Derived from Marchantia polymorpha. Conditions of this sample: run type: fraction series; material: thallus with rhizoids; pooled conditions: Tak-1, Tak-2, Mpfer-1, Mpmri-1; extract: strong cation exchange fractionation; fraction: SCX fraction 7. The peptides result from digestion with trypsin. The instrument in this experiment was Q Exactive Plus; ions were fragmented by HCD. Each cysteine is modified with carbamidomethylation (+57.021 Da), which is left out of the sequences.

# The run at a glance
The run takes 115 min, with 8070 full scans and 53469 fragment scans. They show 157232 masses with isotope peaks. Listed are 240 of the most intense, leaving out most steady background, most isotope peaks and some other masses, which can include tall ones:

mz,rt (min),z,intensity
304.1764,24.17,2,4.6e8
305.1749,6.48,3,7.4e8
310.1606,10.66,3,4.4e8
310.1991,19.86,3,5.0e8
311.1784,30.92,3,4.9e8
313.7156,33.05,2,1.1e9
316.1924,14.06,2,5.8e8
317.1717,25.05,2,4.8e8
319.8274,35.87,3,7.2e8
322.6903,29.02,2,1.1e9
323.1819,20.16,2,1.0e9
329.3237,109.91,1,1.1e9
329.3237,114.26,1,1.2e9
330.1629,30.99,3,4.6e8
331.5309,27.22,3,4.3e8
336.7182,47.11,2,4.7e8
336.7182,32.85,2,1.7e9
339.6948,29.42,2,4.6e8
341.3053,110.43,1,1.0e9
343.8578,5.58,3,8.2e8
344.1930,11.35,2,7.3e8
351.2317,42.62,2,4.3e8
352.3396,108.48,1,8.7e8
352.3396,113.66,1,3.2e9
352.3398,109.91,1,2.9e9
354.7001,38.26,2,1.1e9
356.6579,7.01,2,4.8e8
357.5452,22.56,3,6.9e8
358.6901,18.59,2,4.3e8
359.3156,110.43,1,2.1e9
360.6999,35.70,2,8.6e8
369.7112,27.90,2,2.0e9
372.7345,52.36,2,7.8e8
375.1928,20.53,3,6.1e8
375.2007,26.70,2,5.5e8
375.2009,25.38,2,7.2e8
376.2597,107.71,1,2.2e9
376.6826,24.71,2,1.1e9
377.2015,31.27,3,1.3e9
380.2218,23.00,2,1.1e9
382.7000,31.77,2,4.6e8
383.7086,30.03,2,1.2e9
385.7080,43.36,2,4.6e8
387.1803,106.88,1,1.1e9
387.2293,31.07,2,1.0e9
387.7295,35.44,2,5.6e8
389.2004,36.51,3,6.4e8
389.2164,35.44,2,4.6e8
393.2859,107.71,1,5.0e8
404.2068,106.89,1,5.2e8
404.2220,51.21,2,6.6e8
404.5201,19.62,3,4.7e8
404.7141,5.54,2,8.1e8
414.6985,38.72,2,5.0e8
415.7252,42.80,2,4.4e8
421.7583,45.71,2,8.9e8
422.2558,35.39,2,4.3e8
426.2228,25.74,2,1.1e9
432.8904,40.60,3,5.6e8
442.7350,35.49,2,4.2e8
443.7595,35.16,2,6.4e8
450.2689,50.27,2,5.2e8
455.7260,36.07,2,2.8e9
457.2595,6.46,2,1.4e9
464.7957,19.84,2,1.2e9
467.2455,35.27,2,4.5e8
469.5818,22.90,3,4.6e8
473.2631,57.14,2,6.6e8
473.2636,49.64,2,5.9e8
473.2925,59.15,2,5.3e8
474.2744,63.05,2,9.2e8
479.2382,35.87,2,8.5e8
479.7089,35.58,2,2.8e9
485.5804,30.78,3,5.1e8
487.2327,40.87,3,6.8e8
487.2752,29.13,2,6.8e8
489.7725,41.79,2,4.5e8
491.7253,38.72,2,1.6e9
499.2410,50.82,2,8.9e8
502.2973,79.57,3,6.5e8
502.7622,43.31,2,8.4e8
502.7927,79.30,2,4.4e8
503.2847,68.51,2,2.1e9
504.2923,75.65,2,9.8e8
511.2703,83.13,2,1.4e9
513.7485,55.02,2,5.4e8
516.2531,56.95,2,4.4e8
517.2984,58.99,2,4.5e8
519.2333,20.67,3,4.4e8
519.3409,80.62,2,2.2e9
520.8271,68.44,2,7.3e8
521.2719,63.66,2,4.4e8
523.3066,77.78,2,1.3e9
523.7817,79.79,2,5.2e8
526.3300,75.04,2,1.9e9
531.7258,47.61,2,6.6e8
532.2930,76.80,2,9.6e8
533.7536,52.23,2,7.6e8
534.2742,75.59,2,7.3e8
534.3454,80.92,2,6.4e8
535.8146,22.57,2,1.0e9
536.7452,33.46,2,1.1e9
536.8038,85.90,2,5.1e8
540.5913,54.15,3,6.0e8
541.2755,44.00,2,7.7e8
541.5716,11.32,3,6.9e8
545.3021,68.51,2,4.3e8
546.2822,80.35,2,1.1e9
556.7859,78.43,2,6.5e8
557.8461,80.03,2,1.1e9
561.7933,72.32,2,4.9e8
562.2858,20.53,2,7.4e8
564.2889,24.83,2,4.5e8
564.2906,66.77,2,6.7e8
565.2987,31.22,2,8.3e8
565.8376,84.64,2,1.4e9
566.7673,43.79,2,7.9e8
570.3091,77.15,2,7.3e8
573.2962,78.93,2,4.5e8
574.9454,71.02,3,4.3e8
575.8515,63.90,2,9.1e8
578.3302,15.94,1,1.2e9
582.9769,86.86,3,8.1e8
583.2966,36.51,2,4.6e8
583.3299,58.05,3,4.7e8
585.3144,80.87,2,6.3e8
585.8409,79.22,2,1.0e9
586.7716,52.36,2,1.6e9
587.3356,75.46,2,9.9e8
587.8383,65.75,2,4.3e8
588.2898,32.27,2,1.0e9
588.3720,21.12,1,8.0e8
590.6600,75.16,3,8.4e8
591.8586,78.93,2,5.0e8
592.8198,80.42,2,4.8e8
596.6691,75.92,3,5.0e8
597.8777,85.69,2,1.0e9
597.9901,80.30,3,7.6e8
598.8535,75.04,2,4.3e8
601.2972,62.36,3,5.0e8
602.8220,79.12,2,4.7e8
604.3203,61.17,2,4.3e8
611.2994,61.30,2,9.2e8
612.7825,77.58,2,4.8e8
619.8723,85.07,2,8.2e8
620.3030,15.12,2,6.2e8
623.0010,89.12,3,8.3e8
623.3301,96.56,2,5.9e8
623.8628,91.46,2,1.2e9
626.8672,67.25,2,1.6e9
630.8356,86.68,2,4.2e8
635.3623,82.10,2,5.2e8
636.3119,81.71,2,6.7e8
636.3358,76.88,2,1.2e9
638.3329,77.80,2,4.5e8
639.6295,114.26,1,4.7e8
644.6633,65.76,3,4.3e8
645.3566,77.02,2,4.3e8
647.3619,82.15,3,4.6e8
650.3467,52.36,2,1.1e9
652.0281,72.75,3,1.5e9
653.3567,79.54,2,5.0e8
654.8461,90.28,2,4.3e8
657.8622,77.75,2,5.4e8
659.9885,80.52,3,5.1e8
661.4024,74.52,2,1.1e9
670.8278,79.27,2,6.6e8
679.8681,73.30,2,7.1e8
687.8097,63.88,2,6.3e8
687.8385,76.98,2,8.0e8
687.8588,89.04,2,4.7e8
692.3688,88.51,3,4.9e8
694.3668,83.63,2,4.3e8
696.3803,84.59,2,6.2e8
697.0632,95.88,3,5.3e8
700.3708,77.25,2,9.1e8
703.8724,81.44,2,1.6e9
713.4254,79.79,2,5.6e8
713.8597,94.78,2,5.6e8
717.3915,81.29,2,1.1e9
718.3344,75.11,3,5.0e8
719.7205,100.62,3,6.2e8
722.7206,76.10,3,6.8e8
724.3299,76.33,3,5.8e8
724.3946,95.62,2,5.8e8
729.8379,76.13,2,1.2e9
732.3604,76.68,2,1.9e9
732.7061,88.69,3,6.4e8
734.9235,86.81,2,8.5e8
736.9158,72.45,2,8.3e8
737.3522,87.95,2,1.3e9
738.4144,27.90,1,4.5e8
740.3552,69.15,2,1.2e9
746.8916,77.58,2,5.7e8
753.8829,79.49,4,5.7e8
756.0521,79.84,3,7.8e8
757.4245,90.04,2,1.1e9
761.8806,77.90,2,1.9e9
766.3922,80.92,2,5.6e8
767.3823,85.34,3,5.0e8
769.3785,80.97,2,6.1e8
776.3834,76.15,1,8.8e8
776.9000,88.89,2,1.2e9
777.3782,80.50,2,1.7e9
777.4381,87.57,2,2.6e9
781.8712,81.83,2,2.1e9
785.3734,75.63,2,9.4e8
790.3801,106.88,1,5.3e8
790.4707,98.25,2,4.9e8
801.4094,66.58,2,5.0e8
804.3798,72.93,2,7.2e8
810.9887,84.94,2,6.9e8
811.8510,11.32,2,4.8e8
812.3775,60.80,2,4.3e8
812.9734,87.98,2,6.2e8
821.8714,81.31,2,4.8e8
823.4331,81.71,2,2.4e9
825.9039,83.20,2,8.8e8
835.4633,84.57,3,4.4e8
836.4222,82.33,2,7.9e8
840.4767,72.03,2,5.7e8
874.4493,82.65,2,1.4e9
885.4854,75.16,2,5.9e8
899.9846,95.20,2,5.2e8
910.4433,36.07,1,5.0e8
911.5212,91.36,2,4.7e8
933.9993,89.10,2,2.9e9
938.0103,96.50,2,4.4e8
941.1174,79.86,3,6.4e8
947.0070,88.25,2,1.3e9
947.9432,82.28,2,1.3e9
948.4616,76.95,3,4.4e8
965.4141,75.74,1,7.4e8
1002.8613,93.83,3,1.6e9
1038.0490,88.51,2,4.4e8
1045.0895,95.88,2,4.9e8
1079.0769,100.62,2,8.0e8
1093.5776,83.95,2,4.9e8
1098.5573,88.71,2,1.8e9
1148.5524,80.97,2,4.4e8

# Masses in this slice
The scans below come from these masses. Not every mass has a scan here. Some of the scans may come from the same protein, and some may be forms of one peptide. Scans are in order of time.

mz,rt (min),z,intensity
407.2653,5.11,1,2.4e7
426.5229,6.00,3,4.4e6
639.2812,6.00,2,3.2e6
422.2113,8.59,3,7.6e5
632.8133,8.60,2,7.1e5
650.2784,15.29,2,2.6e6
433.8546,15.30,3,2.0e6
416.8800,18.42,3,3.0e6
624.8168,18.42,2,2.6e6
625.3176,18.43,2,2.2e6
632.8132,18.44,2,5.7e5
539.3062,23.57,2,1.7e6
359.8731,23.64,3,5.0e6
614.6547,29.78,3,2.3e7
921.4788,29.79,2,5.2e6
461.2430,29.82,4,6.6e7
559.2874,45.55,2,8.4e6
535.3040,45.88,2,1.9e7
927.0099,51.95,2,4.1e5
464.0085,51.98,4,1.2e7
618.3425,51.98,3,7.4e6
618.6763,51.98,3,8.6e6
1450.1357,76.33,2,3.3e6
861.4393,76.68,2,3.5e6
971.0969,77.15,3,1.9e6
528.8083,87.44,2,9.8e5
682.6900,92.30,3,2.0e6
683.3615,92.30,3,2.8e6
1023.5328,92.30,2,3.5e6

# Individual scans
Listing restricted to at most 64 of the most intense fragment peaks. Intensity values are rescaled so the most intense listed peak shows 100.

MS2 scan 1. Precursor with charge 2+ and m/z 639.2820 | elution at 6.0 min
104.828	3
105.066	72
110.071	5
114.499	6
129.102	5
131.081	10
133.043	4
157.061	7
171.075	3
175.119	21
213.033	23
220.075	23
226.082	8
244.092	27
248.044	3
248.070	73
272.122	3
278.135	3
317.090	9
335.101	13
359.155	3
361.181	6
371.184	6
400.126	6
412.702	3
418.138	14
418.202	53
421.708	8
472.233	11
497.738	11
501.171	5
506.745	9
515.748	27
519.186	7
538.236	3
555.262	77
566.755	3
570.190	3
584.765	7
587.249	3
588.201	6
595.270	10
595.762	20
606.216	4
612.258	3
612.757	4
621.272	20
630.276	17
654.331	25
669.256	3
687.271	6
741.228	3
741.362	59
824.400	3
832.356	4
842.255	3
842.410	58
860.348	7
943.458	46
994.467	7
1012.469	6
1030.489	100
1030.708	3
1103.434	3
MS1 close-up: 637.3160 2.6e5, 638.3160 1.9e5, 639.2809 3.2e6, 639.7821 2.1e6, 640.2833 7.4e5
Fragment annotation:
  110.071 Imm-H
  133.043 Imm-C(cam)
  175.119 y1
  220.075 a2
  226.082 int GGE-18
  244.092 int GGE
  248.070 b2
  317.090 b3-18
  335.101 b3
  361.181 y3
  371.184 y7^2
  412.702 y8-18^2
  418.138 b4-18
  418.202 y4
  421.708 y8^2
  472.233 y9^2
  506.745 y10-18^2
  515.748 y10^2
  519.186 b5-18
  538.236 y5-17
  555.262 y5
  587.249 y11-17^2
  595.762 y11^2
  606.216 b6-18
  630.276 precursor-18^2
  654.331 y6
  741.362 y7
  824.400 y8-18
  832.356 a8
  842.410 y8
  860.348 b8
  943.458 y9
  1012.469 y10-18
  1030.489 y10
  1103.434 b11
Candidates:
* SCSTTSVHGGER 99%
From: plant cystathionine gamma-synthase (AXG93_3242s1040, A0A176WJG3)

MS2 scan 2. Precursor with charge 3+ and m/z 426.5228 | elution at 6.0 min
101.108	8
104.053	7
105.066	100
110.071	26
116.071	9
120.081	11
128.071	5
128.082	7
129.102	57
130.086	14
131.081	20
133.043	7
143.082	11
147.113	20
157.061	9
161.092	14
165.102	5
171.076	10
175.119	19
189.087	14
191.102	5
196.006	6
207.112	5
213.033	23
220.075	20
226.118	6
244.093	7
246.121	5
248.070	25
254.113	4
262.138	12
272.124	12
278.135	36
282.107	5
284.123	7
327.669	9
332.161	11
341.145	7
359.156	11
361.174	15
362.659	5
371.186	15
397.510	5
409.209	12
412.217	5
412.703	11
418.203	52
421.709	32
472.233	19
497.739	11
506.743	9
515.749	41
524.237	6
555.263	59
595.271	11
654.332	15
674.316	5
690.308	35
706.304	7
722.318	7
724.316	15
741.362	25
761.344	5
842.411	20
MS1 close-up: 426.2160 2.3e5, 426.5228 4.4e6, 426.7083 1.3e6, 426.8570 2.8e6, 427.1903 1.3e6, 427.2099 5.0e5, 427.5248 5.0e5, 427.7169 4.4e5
Same neutral mass as scan 1, in a different charge state and at about the same time. The peaks in common include scan 1's y5, y6, y7, y7^2, y8, y8^2, y9^2 and y10^2.
Fragment annotation:
  110.071 Imm-H
  133.043 Imm-C(cam)
  161.092 int ST-28
  171.076 int ST-18
  175.119 y1
  189.087 int ST
  220.075 a2
  244.093 int GGE
  248.070 b2
  278.135 y5^2
  327.669 y6^2
  371.186 y7^2
  397.510 y11^3
  412.703 y8-18^2
  418.203 y4
  421.709 y8^2
  472.233 y9^2
  506.743 y10-18^2
  515.749 y10^2
  555.263 y5
  654.332 y6
  741.362 y7
  842.411 y8
Candidates:
* SCSTTSVHGGER 99%
From: plant cystathionine gamma-synthase (AXG93_3242s1040, A0A176WJG3)

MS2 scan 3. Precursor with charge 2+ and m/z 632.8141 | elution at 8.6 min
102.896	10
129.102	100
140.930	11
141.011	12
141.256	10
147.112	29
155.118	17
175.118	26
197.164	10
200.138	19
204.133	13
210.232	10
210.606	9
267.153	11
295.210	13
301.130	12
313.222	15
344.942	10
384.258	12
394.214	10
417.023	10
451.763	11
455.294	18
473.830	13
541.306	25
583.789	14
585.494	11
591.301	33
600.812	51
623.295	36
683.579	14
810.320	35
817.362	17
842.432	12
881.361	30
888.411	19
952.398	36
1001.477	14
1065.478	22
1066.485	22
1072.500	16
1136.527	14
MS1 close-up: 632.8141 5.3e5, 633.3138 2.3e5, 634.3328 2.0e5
Fragment annotation:
  129.102 y1-18
  147.112 y1
  200.138 b2
  295.210 b3-18
  313.222 b3
  384.258 b4
  455.294 b5
  600.812 precursor-64^2
  810.320 y7
  817.362 y8-64
  842.432 b9
  881.361 y8
  952.398 y9
  1001.477 y10-64
  1065.478 y10
  1066.485 y10 isotope
  1136.527 y11
Candidates:
* KALAATGNDM(+15.99)EK 99%
From: Elongation factor Ts, mitochondrial (EFTS, A0A176WAV9)

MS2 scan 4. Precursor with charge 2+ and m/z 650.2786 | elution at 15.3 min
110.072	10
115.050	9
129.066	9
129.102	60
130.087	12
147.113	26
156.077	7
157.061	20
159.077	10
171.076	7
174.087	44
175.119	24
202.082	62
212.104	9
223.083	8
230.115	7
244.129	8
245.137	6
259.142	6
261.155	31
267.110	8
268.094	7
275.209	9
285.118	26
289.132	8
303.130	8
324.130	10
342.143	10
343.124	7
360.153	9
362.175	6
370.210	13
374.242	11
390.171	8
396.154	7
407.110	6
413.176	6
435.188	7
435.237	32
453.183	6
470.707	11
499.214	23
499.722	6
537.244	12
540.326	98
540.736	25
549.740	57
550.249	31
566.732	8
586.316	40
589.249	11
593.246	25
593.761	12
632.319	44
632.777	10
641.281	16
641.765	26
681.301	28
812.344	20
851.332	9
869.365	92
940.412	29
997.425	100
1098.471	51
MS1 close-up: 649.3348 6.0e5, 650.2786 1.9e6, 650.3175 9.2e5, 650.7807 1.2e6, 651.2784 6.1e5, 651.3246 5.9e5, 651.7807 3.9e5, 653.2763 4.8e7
Fragment annotation:
  129.066 int GA
  129.102 y1-18
  130.087 y1-17
  147.113 y1
  159.077 int TG
  174.087 a2
  202.082 b2
  212.104 int TGA-18
  230.115 int TGA
  275.209 y2
  285.118 b3-18
  289.132 int CK
  303.130 b3
  342.143 b4-18
  343.124 b4-17
  360.153 b4
  413.176 b5-18
  435.188 y7^2
  435.237 y3
  470.707 y8^2
  499.214 y9^2
  540.736 y10-18^2
  549.740 y10^2
  641.765 precursor-17^2
  681.301 y5
  812.344 y6
  869.365 y7
  940.412 y8
  997.425 y9
  1098.471 y10
Candidates:
* NSTGAGMMDCKK 99%
From: Elongation factor Ts, mitochondrial (EFTS, A0A176WAV9)

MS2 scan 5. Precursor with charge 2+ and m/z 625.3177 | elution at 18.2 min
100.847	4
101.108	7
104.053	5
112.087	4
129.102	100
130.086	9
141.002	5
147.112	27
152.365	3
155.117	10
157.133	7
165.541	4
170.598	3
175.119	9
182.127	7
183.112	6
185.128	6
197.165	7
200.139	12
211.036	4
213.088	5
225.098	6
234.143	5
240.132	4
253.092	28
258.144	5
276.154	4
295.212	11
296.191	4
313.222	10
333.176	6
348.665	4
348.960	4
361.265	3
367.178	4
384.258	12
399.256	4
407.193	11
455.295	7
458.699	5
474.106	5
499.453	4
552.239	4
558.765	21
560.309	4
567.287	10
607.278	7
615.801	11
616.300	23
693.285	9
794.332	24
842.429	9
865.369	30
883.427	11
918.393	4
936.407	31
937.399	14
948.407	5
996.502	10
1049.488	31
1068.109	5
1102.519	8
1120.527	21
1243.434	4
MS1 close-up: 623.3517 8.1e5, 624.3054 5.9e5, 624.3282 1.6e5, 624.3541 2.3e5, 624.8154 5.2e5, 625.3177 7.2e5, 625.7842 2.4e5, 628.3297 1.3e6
Fragment annotation:
  101.108 a1
  104.053 Imm-M
  129.102 y1-18
  130.086 y1-17
  147.112 y1
  157.133 int AL-28
  182.127 b2-18
  183.112 b2-17
  185.128 int AL
  200.139 b2
  258.144 y2-18
  276.154 y2
  295.212 b3-18
  313.222 b3
  384.258 b4
  407.193 y3
  455.295 b5
  616.300 precursor-17^2
  693.285 y6
  794.332 y7
  842.429 b9
  865.369 y8
  918.393 y9-18
  936.407 y9
  1049.488 y10
  1102.519 b11
  1120.527 y11
Candidates:
* KALAATGNDMEK at M+1 99%
From: Elongation factor Ts, mitochondrial (EFTS, A0A176WAV9)

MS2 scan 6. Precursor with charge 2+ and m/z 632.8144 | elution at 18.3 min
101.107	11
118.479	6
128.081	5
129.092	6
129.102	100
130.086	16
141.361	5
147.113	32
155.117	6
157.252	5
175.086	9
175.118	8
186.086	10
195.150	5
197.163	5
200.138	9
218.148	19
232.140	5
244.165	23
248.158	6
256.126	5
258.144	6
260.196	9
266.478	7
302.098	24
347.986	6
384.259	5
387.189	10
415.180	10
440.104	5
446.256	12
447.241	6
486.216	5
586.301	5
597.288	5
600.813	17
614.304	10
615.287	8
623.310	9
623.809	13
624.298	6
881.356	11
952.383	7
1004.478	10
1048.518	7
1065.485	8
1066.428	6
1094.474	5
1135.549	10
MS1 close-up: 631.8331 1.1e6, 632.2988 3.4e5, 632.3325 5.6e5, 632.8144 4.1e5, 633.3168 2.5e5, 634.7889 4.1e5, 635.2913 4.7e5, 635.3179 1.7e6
The same precursor as scan 3, but 10 min later. Shared peaks include scan 3's b2, b4, y1, y8 and y10.
Fragment annotation:
  101.107 a1
  129.102 y1-18
  130.086 y1-17
  147.113 y1
  200.138 b2
  258.144 y2-18
  384.259 b4
  600.813 precursor-64^2
  623.809 precursor-18^2
  624.298 precursor-17^2
  881.356 y8
  1065.485 y10
Candidates:
* KALAATGNDM(+15.99)EK 90%
From: Elongation factor Ts, mitochondrial (EFTS, A0A176WAV9)

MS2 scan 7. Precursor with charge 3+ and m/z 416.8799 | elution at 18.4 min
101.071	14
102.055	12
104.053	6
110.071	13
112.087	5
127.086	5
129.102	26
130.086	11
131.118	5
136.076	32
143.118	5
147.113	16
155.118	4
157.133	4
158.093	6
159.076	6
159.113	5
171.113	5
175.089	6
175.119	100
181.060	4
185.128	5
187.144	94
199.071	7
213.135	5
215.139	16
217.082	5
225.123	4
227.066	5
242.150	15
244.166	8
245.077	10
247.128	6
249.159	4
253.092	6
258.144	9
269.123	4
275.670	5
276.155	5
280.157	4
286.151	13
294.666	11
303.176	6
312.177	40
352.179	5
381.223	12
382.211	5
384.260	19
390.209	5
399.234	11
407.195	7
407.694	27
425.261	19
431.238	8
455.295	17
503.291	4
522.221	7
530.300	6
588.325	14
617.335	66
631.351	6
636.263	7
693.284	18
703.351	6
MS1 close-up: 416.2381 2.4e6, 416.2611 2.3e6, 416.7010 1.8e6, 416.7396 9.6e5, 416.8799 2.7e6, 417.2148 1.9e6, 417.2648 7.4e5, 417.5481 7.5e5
Compared with scan 3, the neutral mass is about 16.00 Da lighter. Recurring here: scan 3's b4, b5 and y1.
Fragment annotation:
  102.055 Imm-E
  104.053 Imm-M
  129.102 y1-18
  130.086 y1-17
  147.113 y1
  258.144 y2-18
  276.155 y2
  384.260 b4
  407.195 y3
  455.295 b5
  522.221 y4
  636.263 y5
  693.284 y6
Candidates:
* KALAATGNDMEK 90%
From: Elongation factor Ts, mitochondrial (EFTS, A0A176WAV9)

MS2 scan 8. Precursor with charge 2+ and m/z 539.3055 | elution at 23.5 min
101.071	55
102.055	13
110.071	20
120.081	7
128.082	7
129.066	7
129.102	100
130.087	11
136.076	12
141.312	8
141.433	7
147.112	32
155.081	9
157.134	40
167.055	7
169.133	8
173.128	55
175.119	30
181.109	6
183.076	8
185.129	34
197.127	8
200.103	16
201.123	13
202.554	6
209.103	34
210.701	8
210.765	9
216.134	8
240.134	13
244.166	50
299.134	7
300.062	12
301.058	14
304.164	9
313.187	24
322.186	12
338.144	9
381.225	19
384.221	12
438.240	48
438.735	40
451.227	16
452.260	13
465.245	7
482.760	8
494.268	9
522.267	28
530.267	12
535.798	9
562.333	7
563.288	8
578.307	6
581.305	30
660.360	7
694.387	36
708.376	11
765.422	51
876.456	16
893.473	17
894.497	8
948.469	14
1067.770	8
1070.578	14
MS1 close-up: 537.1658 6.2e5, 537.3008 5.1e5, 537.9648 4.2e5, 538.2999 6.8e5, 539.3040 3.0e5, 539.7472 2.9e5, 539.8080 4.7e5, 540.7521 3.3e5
Fragment annotation:
  101.071 Imm-Q
  102.055 Imm-E
  110.071 Imm-H
  129.102 y1-18
  130.087 y1-17
  147.112 y1
  157.134 a2
  181.109 int AH-28
  185.129 b2
  200.103 int AQ
  209.103 int AH
  244.166 y2
  313.187 b3
  338.144 int EAH
  381.225 y3
  384.221 b4
  438.240 y8-18^2
  438.735 y8-17^2
  451.227 int LEAH
  452.260 y4
  482.760 y9^2
  563.288 y5-18
  581.305 y5
  694.387 y6
  765.422 y7
  876.456 y8-17
  893.473 y8
Candidates:
* LAQALEAHPK 99%
From: plant cystathionine gamma-synthase (AXG93_3242s1040, A0A176WJG3)

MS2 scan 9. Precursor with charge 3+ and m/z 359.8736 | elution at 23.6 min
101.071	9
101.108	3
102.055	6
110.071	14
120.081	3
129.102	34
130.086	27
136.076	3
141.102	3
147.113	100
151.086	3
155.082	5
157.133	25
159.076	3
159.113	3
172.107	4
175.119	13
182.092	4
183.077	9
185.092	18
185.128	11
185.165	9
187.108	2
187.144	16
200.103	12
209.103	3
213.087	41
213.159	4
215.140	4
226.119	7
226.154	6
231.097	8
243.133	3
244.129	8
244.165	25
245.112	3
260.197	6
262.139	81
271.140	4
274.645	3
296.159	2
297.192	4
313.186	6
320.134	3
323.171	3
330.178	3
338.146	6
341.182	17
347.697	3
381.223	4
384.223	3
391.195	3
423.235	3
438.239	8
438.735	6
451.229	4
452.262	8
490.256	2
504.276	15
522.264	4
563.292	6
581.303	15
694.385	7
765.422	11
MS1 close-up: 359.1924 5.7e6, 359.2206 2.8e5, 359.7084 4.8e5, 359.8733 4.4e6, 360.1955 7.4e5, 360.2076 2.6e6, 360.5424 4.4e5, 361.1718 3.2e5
The same neutral mass as scan 8, at another charge and at about the same time. The peaks in common include that scan's b4, y1, y2, y3, y4, y5, y6 and y7.
Fragment annotation:
  101.071 Imm-Q
  101.108 Imm-K
  102.055 Imm-E
  110.071 Imm-H
  129.102 y1-18
  130.086 y1-17
  147.113 y1
  157.133 a2
  172.107 int AQ-28
  185.128 b2
  200.103 int AQ
  209.103 int AH
  215.140 int LE-28
  226.154 y2-18
  243.133 int LE
  244.165 y2
  271.140 int AQA
  296.159 b3-17
  313.186 b3
  320.134 int EAH-18
  338.146 int EAH
  347.697 y6^2
  381.223 y3
  384.223 b4
  438.239 y8-18^2
  438.735 y8-17^2
  451.229 int LEAH
  452.262 y4
  563.292 y5-18
  581.303 y5
  694.385 y6
  765.422 y7
Candidates:
* LAQALEAHPK 99%
From: plant cystathionine gamma-synthase (AXG93_3242s1040, A0A176WJG3)

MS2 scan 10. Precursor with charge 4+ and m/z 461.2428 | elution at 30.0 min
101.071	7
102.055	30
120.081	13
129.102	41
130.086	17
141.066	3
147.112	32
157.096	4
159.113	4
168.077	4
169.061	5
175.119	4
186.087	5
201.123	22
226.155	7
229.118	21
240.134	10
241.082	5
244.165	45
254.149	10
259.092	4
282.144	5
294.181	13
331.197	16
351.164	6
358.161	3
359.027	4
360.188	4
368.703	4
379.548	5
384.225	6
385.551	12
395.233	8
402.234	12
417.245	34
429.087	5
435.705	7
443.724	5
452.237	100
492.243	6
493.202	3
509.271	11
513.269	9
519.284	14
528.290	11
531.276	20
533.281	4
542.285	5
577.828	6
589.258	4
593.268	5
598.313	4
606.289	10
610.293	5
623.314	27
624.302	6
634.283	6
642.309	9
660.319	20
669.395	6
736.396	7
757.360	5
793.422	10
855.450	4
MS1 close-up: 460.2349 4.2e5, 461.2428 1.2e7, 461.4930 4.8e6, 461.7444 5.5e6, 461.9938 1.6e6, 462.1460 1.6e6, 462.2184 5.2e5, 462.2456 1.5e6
Fragment annotation:
  102.055 Imm-E
  129.102 y1-18
  130.086 y1-17
  147.112 y1
  157.096 y3-18^2
  201.123 a2
  226.155 y2-18
  229.118 b2
  244.165 y2
  331.197 y3
  358.161 b3
  384.225 y4-18
  402.234 y4
  513.269 y5-18
  531.276 y5
  533.281 b10-18^2
  542.285 b10^2
  642.309 y6-18
  660.319 y6
Candidates:
* VEEKPAKVDSVEEASPK 99%
From: Elongation factor Ts, mitochondrial (EFTS, A0A176WAV9)

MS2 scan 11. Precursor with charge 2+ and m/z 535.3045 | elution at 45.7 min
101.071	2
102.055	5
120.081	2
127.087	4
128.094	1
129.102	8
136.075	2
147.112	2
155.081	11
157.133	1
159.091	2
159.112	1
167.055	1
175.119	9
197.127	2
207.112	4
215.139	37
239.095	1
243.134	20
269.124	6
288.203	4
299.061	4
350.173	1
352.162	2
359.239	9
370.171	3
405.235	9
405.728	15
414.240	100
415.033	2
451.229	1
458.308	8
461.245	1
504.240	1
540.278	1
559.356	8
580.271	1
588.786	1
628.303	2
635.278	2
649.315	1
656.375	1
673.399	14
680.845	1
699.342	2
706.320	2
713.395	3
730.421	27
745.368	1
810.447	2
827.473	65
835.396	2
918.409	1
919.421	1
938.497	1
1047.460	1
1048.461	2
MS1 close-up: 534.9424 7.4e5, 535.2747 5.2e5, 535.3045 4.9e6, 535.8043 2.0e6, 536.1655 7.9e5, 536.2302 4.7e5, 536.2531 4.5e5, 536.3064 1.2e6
Fragment annotation:
  102.055 Imm-E
  127.087 int PG-28
  155.081 int PG
  175.119 y1
  215.139 a2
  243.134 b2
  269.124 int PGN
  288.203 y2
  359.239 y3
  370.171 int PGNT
  405.235 y8-18^2
  405.728 y8-17^2
  414.240 y8^2
  458.308 y4
  540.278 int PGNTVA
  559.356 y5
  656.375 y6-17
  673.399 y6
  713.395 y7-17
  730.421 y7
  810.447 y8-17
  827.473 y8
  938.497 y9-18
Candidates:
* LEPGNTVALR 99%
From: Myb/SANT-like DNA-binding domain-containing protein (AXG93_2035s1550, A0A176VR32)

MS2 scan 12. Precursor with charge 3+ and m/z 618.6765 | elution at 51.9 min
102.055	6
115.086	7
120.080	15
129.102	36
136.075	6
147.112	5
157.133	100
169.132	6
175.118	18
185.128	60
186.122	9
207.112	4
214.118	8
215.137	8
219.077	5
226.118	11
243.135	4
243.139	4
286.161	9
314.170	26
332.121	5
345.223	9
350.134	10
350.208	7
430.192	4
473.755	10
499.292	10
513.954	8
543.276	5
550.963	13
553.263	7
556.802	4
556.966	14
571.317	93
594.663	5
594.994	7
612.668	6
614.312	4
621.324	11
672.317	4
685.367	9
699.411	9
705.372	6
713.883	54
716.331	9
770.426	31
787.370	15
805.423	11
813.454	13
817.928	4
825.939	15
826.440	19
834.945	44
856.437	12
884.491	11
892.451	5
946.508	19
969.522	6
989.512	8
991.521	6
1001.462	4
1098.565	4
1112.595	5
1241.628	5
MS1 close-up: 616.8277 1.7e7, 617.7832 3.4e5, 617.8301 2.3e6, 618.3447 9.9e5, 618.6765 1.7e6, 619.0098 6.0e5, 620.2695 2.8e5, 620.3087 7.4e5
Fragment annotation:
  102.055 Imm-E
  157.133 a2
  175.118 y1
  185.128 b2
  186.122 int GK
  286.161 y5^2
  314.170 b3
  345.223 y3
  350.208 y6^2
  430.192 int GKED
  499.292 y9^2
  513.954 y14^3
  556.802 y10^2
  556.966 y15^3
  571.317 y5
  594.663 y16^3
  594.994 y16^3 isotope
  612.668 precursor-17^3
  621.324 y11^2
  685.367 y12^2
  699.411 y6
  705.372 y13-17^2
  713.883 y13^2
  770.426 y14^2
  813.454 y7
  825.939 y15-18^2
  826.440 y15-17^2
  834.945 y15^2
  856.437 b8
  884.491 y8
  969.522 b9
  1112.595 y10
Candidates:
* AIELGKEDLANKPEAVR at M+1 99%
From: Elongation factor Ts, mitochondrial (EFTS, A0A176WAV9)

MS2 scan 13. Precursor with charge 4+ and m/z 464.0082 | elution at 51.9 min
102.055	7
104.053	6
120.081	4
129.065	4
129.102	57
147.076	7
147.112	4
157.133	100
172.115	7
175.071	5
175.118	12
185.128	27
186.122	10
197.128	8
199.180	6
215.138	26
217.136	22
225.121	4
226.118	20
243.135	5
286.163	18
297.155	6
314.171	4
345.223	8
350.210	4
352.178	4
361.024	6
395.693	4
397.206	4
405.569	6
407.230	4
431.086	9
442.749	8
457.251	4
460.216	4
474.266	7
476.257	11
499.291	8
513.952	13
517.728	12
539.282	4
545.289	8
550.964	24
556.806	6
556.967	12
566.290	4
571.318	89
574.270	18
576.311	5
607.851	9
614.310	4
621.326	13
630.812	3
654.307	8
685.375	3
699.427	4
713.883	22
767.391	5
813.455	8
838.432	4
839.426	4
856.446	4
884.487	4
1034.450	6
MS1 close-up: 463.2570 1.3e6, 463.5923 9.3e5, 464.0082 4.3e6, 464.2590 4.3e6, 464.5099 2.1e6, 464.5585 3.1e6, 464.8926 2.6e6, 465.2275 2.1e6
Fragment annotation:
  102.055 Imm-E
  157.133 a2
  175.118 y1
  185.128 b2
  186.122 int GK
  215.138 int IE-28
  225.121 int IE-18
  243.135 int IE
  286.163 y5^2
  314.171 b3
  345.223 y3
  350.210 y6^2
  397.206 int PEAV
  407.230 y7^2
  442.749 y8^2
  457.251 y12^3
  474.266 y4
  476.257 y13^3
  499.291 y9^2
  513.952 y14^3
  556.806 y10^2
  556.967 y15^3
  571.318 y5
  621.326 y11^2
  685.375 y12^2
  713.883 y13^2
  813.455 y7
  838.432 b8-18
  856.446 b8
  884.487 y8
Candidates:
* AIELGKEDLANKPEAVR 99%
From: Elongation factor Ts, mitochondrial (EFTS, A0A176WAV9)

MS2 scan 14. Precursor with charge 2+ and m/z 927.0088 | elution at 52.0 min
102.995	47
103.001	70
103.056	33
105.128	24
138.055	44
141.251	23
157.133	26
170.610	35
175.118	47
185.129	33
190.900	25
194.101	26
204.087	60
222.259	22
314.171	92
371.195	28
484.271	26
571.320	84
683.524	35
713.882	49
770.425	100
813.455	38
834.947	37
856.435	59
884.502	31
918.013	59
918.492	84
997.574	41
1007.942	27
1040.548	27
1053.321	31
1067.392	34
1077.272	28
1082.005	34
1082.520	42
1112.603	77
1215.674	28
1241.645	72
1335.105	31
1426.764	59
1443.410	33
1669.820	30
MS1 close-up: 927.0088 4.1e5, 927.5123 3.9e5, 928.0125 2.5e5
Same neutral mass as scan 13, in a different charge state and at about the same time. Recurring here: that scan's b2, b3, b8, y1, y5, y7, y8 and y13^2.
Fragment annotation:
  157.133 a2
  175.118 y1
  185.129 b2
  314.171 b3
  484.271 b5
  571.320 y5
  713.882 y13^2
  770.425 y14^2
  813.455 y7
  834.947 y15^2
  856.435 b8
  884.502 y8
  918.013 precursor-18^2
  918.492 precursor-17^2
  997.574 y9
  1040.548 b10
  1112.603 y10
  1241.645 y11
  1426.764 y13
Candidates:
* AIELGKEDLANKPEAVR 99%
From: Elongation factor Ts, mitochondrial (EFTS, A0A176WAV9)

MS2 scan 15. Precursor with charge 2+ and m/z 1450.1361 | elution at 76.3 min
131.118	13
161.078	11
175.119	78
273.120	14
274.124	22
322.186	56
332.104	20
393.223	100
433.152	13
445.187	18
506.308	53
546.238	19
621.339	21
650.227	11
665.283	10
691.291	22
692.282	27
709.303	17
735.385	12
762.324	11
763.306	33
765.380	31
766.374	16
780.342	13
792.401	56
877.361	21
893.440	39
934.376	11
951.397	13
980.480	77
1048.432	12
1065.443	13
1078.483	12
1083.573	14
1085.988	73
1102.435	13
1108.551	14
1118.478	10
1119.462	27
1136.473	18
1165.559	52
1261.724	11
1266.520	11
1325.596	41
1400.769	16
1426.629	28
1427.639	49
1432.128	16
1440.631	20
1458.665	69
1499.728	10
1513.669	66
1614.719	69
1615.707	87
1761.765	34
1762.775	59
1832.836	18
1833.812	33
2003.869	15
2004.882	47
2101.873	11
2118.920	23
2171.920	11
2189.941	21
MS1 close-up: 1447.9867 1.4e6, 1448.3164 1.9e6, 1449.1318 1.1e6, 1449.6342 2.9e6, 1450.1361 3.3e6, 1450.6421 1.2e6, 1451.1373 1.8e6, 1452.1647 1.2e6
Fragment annotation:
  175.119 y1
  273.120 int GNT
  274.124 b2
  322.186 y2
  332.104 int CGN
  393.223 y3
  433.152 int CGNT
  445.187 b4
  506.308 y4
  546.238 b5
  621.339 y5
  691.291 b6-18
  692.282 b6-17
  709.303 b6
  735.385 y6
  762.324 b7-18
  763.306 b7-17
  780.342 b7
  792.401 y7
  877.361 b8-17
  893.440 y8
  934.376 b9-17
  951.397 b9
  980.480 y9
  1048.432 b10-17
  1065.443 b10
  1085.988 y21-18^2
  1108.551 y10
  1118.478 b11-18
  1119.462 b11-17
  1136.473 b11
  1165.559 y11
  1266.520 b12-17
  1325.596 y12
  1426.629 y13
  1427.639 y13 isotope
  1440.631 precursor-17^2
  1513.669 y14
  1614.719 y15
  1761.765 y16
  1762.775 y16 isotope
  1832.836 y17
  2003.869 y19
  2004.882 y19 isotope
  2171.920 y21-17
Candidates:
* LCGNTYANGNAFTSTCGQSTGNDIAFR at M+2 99%
From: Myb/SANT-like DNA-binding domain-containing protein (AXG93_2035s1550, A0A176VR32)

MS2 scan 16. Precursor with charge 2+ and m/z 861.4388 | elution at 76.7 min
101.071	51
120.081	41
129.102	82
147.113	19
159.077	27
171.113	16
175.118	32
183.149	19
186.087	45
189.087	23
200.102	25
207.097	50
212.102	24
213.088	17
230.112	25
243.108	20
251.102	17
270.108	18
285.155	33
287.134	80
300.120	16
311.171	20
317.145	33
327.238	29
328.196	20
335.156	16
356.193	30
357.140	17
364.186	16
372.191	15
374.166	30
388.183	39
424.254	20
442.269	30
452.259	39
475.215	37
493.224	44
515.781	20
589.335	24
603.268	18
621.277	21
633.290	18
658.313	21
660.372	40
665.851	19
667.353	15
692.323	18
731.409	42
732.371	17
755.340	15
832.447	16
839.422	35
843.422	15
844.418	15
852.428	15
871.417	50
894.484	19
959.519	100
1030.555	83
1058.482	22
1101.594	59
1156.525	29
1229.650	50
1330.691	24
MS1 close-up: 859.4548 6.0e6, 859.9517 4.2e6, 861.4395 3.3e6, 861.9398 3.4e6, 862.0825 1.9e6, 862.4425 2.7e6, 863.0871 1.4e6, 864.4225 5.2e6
Fragment annotation:
  101.071 Imm-Q
  120.081 Imm-F
  159.077 int TG
  171.113 int VA
  186.087 int GQ
  189.087 y2-18
  200.102 int AQ
  207.097 y2
  212.102 int QT-18
  230.112 int QT
  287.134 int QTG
  317.145 y3-18
  327.238 b3
  335.156 y3
  374.166 y4-18
  388.183 int TGQT
  424.254 b4-18
  442.269 b4
  475.215 y5-18
  493.224 y5
  515.781 b10^2
  589.335 b5
  603.268 y6-18
  621.277 y6
  660.372 b6
  665.851 b13^2
  692.323 y7
  731.409 b7
  843.422 b8-17
  844.418 y9-18
  852.428 precursor-18^2
  959.519 b9
  1030.555 b10
  1101.594 b11
  1229.650 b12
  1330.691 b13
Candidates:
* KVVDFAAEVAAQTGQTS 99%
From: Elongation factor Ts, mitochondrial (EFTS, A0A176WAV9)

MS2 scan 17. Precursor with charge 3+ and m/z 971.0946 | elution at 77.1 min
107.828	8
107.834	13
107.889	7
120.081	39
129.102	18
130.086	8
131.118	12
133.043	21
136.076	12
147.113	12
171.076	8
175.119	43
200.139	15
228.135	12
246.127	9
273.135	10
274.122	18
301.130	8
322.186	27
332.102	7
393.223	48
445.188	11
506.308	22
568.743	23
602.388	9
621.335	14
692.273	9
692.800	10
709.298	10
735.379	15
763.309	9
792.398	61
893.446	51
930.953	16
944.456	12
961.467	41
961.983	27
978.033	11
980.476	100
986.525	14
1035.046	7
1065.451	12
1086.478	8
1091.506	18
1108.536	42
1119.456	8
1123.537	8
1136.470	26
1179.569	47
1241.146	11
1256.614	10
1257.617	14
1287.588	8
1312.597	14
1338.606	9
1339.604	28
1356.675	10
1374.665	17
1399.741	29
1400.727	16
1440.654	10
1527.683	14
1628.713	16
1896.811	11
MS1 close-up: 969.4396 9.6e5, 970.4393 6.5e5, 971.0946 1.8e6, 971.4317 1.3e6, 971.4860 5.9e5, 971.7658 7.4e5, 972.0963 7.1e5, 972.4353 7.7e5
Fragment annotation:
  120.081 Imm-F
  133.043 Imm-C(cam)
  136.076 Imm-Y
  175.119 y1
  246.127 a2
  274.122 b2
  322.186 y2
  332.102 int CGN
  393.223 y3
  445.188 b4
  506.308 y4
  621.335 y5
  692.273 b6-17
  709.298 b6
  735.379 y6
  763.309 b7-17
  792.398 y7
  893.446 y8
  980.476 y9
  1065.451 b10
  1091.506 y10-17
  1108.536 y10
  1119.456 b11-17
  1136.470 b11
  1179.569 y11
  1339.604 y12
  1440.654 y13
  1527.683 y14
  1628.713 y15
Candidates:
* LCGNTYANGNAFTSTCAQSTGNDIAFR 99%
From: a variant or close relative of Myb/SANT-like DNA-binding domain-containing protein (AXG93_2035s1550, A0A176VR32)

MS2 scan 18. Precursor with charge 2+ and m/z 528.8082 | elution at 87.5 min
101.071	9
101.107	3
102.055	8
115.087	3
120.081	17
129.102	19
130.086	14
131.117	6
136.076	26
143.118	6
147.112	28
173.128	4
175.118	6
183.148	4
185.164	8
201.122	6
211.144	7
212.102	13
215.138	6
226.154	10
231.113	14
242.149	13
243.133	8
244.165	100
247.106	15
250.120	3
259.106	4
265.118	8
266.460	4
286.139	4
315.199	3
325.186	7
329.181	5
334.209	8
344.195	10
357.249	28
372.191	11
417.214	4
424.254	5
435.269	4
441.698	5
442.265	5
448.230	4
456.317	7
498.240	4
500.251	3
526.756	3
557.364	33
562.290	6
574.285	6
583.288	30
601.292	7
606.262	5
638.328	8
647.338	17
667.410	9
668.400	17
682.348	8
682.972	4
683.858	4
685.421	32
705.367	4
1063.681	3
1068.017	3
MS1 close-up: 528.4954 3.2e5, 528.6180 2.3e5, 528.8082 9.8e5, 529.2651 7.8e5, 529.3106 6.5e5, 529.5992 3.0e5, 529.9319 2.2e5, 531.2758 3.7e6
Fragment annotation:
  101.071 Imm-Q
  101.107 Imm-K
  120.081 Imm-F
  129.102 y1-18
  130.086 y1-17
  147.112 y1
  173.128 int TV-28
  183.148 int LP-28
  201.122 int TV
  211.144 int LP
  226.154 y2-18
  231.113 a2
  242.149 int IQ
  244.165 y2
  259.106 b2
  329.181 int QTV
  334.209 y6-18^2
  344.195 a3
  357.249 y3
  372.191 b3
  442.265 int IQTV
  456.317 y4
  500.251 b4
  557.364 y5
  583.288 b5-18
  601.292 b5
  667.410 y6-18
  668.400 y6-17
  682.348 b6-18
  685.421 y6
Candidates:
* (-17.03)-QFIQTVLPK 99%
From: plant cystathionine gamma-synthase (AXG93_3242s1040, A0A176WJG3)

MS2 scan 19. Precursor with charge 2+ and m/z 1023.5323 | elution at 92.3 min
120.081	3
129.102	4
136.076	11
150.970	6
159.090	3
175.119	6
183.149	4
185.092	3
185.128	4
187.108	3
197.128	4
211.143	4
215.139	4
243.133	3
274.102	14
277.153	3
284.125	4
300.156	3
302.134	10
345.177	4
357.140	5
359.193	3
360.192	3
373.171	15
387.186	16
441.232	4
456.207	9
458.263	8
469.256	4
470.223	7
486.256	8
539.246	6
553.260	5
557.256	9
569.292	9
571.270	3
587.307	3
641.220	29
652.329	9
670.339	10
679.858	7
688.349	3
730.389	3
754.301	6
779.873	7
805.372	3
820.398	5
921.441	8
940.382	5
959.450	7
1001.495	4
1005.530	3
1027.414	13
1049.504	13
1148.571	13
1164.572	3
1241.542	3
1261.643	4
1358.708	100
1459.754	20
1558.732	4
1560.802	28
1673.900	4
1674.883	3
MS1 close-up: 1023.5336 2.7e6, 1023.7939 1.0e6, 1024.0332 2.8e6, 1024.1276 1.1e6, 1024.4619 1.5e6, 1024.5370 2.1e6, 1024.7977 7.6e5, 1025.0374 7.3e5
Fragment annotation:
  120.081 Imm-F
  136.076 Imm-Y
  175.119 y1
  183.149 int PI-28
  185.128 int AL
  187.108 b2
  197.128 int LT-18
  211.143 int PI
  215.139 int LT
  274.102 int SDA
  284.125 b3-18
  300.156 int DAL
  302.134 b3
  345.177 a4
  373.171 b4
  387.186 int SDAL
  458.263 a5
  469.256 y3
  486.256 b5
  569.292 b6-18
  587.307 b6
  670.339 b7-18
  679.858 y11^2
  688.349 b7
  730.389 y12^2
  820.398 y6
  921.441 y7
  1049.504 y8
  1148.571 y9
  1358.708 y11
  1459.754 y12
  1560.802 y13
  1673.900 y14
Candidates:
* VSDALTTPIVQTSTYFFR 99%
From: plant cystathionine gamma-synthase (AXG93_3242s1040, A0A176WJG3)

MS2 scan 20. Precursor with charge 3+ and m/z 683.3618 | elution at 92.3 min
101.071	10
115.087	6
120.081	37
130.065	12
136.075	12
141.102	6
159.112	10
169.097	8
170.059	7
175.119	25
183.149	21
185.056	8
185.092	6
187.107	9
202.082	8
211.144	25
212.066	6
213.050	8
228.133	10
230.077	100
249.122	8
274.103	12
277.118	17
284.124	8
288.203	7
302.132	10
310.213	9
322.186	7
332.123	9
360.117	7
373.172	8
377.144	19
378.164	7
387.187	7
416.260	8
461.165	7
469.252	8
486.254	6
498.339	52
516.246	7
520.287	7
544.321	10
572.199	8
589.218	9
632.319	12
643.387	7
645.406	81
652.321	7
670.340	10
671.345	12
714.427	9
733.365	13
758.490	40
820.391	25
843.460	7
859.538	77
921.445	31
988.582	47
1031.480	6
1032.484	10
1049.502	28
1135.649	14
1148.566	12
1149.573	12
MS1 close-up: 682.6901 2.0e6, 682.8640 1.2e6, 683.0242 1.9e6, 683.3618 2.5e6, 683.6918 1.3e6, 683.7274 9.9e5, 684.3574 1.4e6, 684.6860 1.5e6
Fragment annotation:
  101.071 Imm-Q
  120.081 Imm-F
  136.075 Imm-Y
  159.112 a2
  169.097 b2-18
  175.119 y1
  187.107 b2
  274.103 int SDA
  284.124 b3-18
  302.132 b3
  310.213 int PIV
  322.186 y2
  373.172 b4
  387.187 int SDAL
  469.252 y3
  486.254 b5
  516.246 y8-18^2
  632.319 y4
  670.340 b7-18
  671.345 y11-17^2
  733.365 y5
  820.391 y6
  921.445 y7
  1031.480 y8-18
  1032.484 y8-17
  1049.502 y8
  1148.566 y9
  1149.573 y9 isotope
Candidates:
* VSDALTTPIVQTSTYFFR at M+2 99%
From: plant cystathionine gamma-synthase (AXG93_3242s1040, A0A176WJG3)

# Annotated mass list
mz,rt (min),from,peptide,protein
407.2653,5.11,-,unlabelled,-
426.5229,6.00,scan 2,SCSTTSVHGGER,plant cystathionine gamma-synthase (A0A176WJG3)
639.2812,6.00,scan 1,SCSTTSVHGGER,plant cystathionine gamma-synthase (A0A176WJG3)
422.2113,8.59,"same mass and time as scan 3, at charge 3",KALAATGNDM(+15.99)EK,EFTS
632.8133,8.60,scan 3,KALAATGNDM(+15.99)EK,EFTS
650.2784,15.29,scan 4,NSTGAGMMDCKK,EFTS
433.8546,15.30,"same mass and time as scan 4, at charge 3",NSTGAGMMDCKK,EFTS
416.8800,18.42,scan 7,KALAATGNDMEK,EFTS
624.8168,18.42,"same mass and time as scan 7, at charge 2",KALAATGNDMEK,EFTS
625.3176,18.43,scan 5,KALAATGNDMEK at M+1,EFTS
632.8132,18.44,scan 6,KALAATGNDM(+15.99)EK,EFTS
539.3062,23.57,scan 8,LAQALEAHPK,plant cystathionine gamma-synthase (A0A176WJG3)
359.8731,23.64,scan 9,LAQALEAHPK,plant cystathionine gamma-synthase (A0A176WJG3)
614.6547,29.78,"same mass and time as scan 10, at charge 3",VEEKPAKVDSVEEASPK,EFTS
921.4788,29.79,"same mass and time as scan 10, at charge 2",VEEKPAKVDSVEEASPK,EFTS
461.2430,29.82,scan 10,VEEKPAKVDSVEEASPK,EFTS
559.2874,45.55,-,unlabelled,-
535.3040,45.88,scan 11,LEPGNTVALR,Myb/SANT-like DNA-binding domain-containing protein (A0A176VR32)
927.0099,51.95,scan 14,AIELGKEDLANKPEAVR,EFTS
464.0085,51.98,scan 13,AIELGKEDLANKPEAVR,EFTS
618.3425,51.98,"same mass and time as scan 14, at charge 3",AIELGKEDLANKPEAVR,EFTS
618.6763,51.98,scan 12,AIELGKEDLANKPEAVR at M+1,EFTS
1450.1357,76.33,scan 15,LCGNTYANGNAFTSTCGQSTGNDIAFR at M+2,Myb/SANT-like DNA-binding domain-containing protein (A0A176VR32)
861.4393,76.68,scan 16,KVVDFAAEVAAQTGQTS,EFTS
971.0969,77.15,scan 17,LCGNTYANGNAFTSTCAQSTGNDIAFR,a variant or close relative of Myb/SANT-like DNA-binding domain-containing protein (A0A176VR32)
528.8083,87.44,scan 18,(-17.03)-QFIQTVLPK,plant cystathionine gamma-synthase (A0A176WJG3)
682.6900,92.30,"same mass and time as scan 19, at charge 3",VSDALTTPIVQTSTYFFR,plant cystathionine gamma-synthase (A0A176WJG3)
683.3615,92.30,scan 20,VSDALTTPIVQTSTYFFR at M+2,plant cystathionine gamma-synthase (A0A176WJG3)
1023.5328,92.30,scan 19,VSDALTTPIVQTSTYFFR,plant cystathionine gamma-synthase (A0A176WJG3)

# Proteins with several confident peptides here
- Scans 1, 2, 8, 9, 18, 19 and 20: 4 peptides of plant cystathionine gamma-synthase (AXG93_3242s1040, A0A176WJG3). These scans cover residues 407-418, 424-441, 519-527 and 675-684 of its 796 residues.
- Scans 3, 4, 5, 6, 7, 10, 12, 13, 14 and 16: 5 peptides of Elongation factor Ts, mitochondrial (EFTS, A0A176WAV9). These scans cover residues 1208-1224, 1251-1273, 1362-1378 and 1440-1456 of its 1456 residues.
- Scans 11, 15 and 17: 3 peptides of Myb/SANT-like DNA-binding domain-containing protein (AXG93_2035s1550, A0A176VR32) or of its close relatives.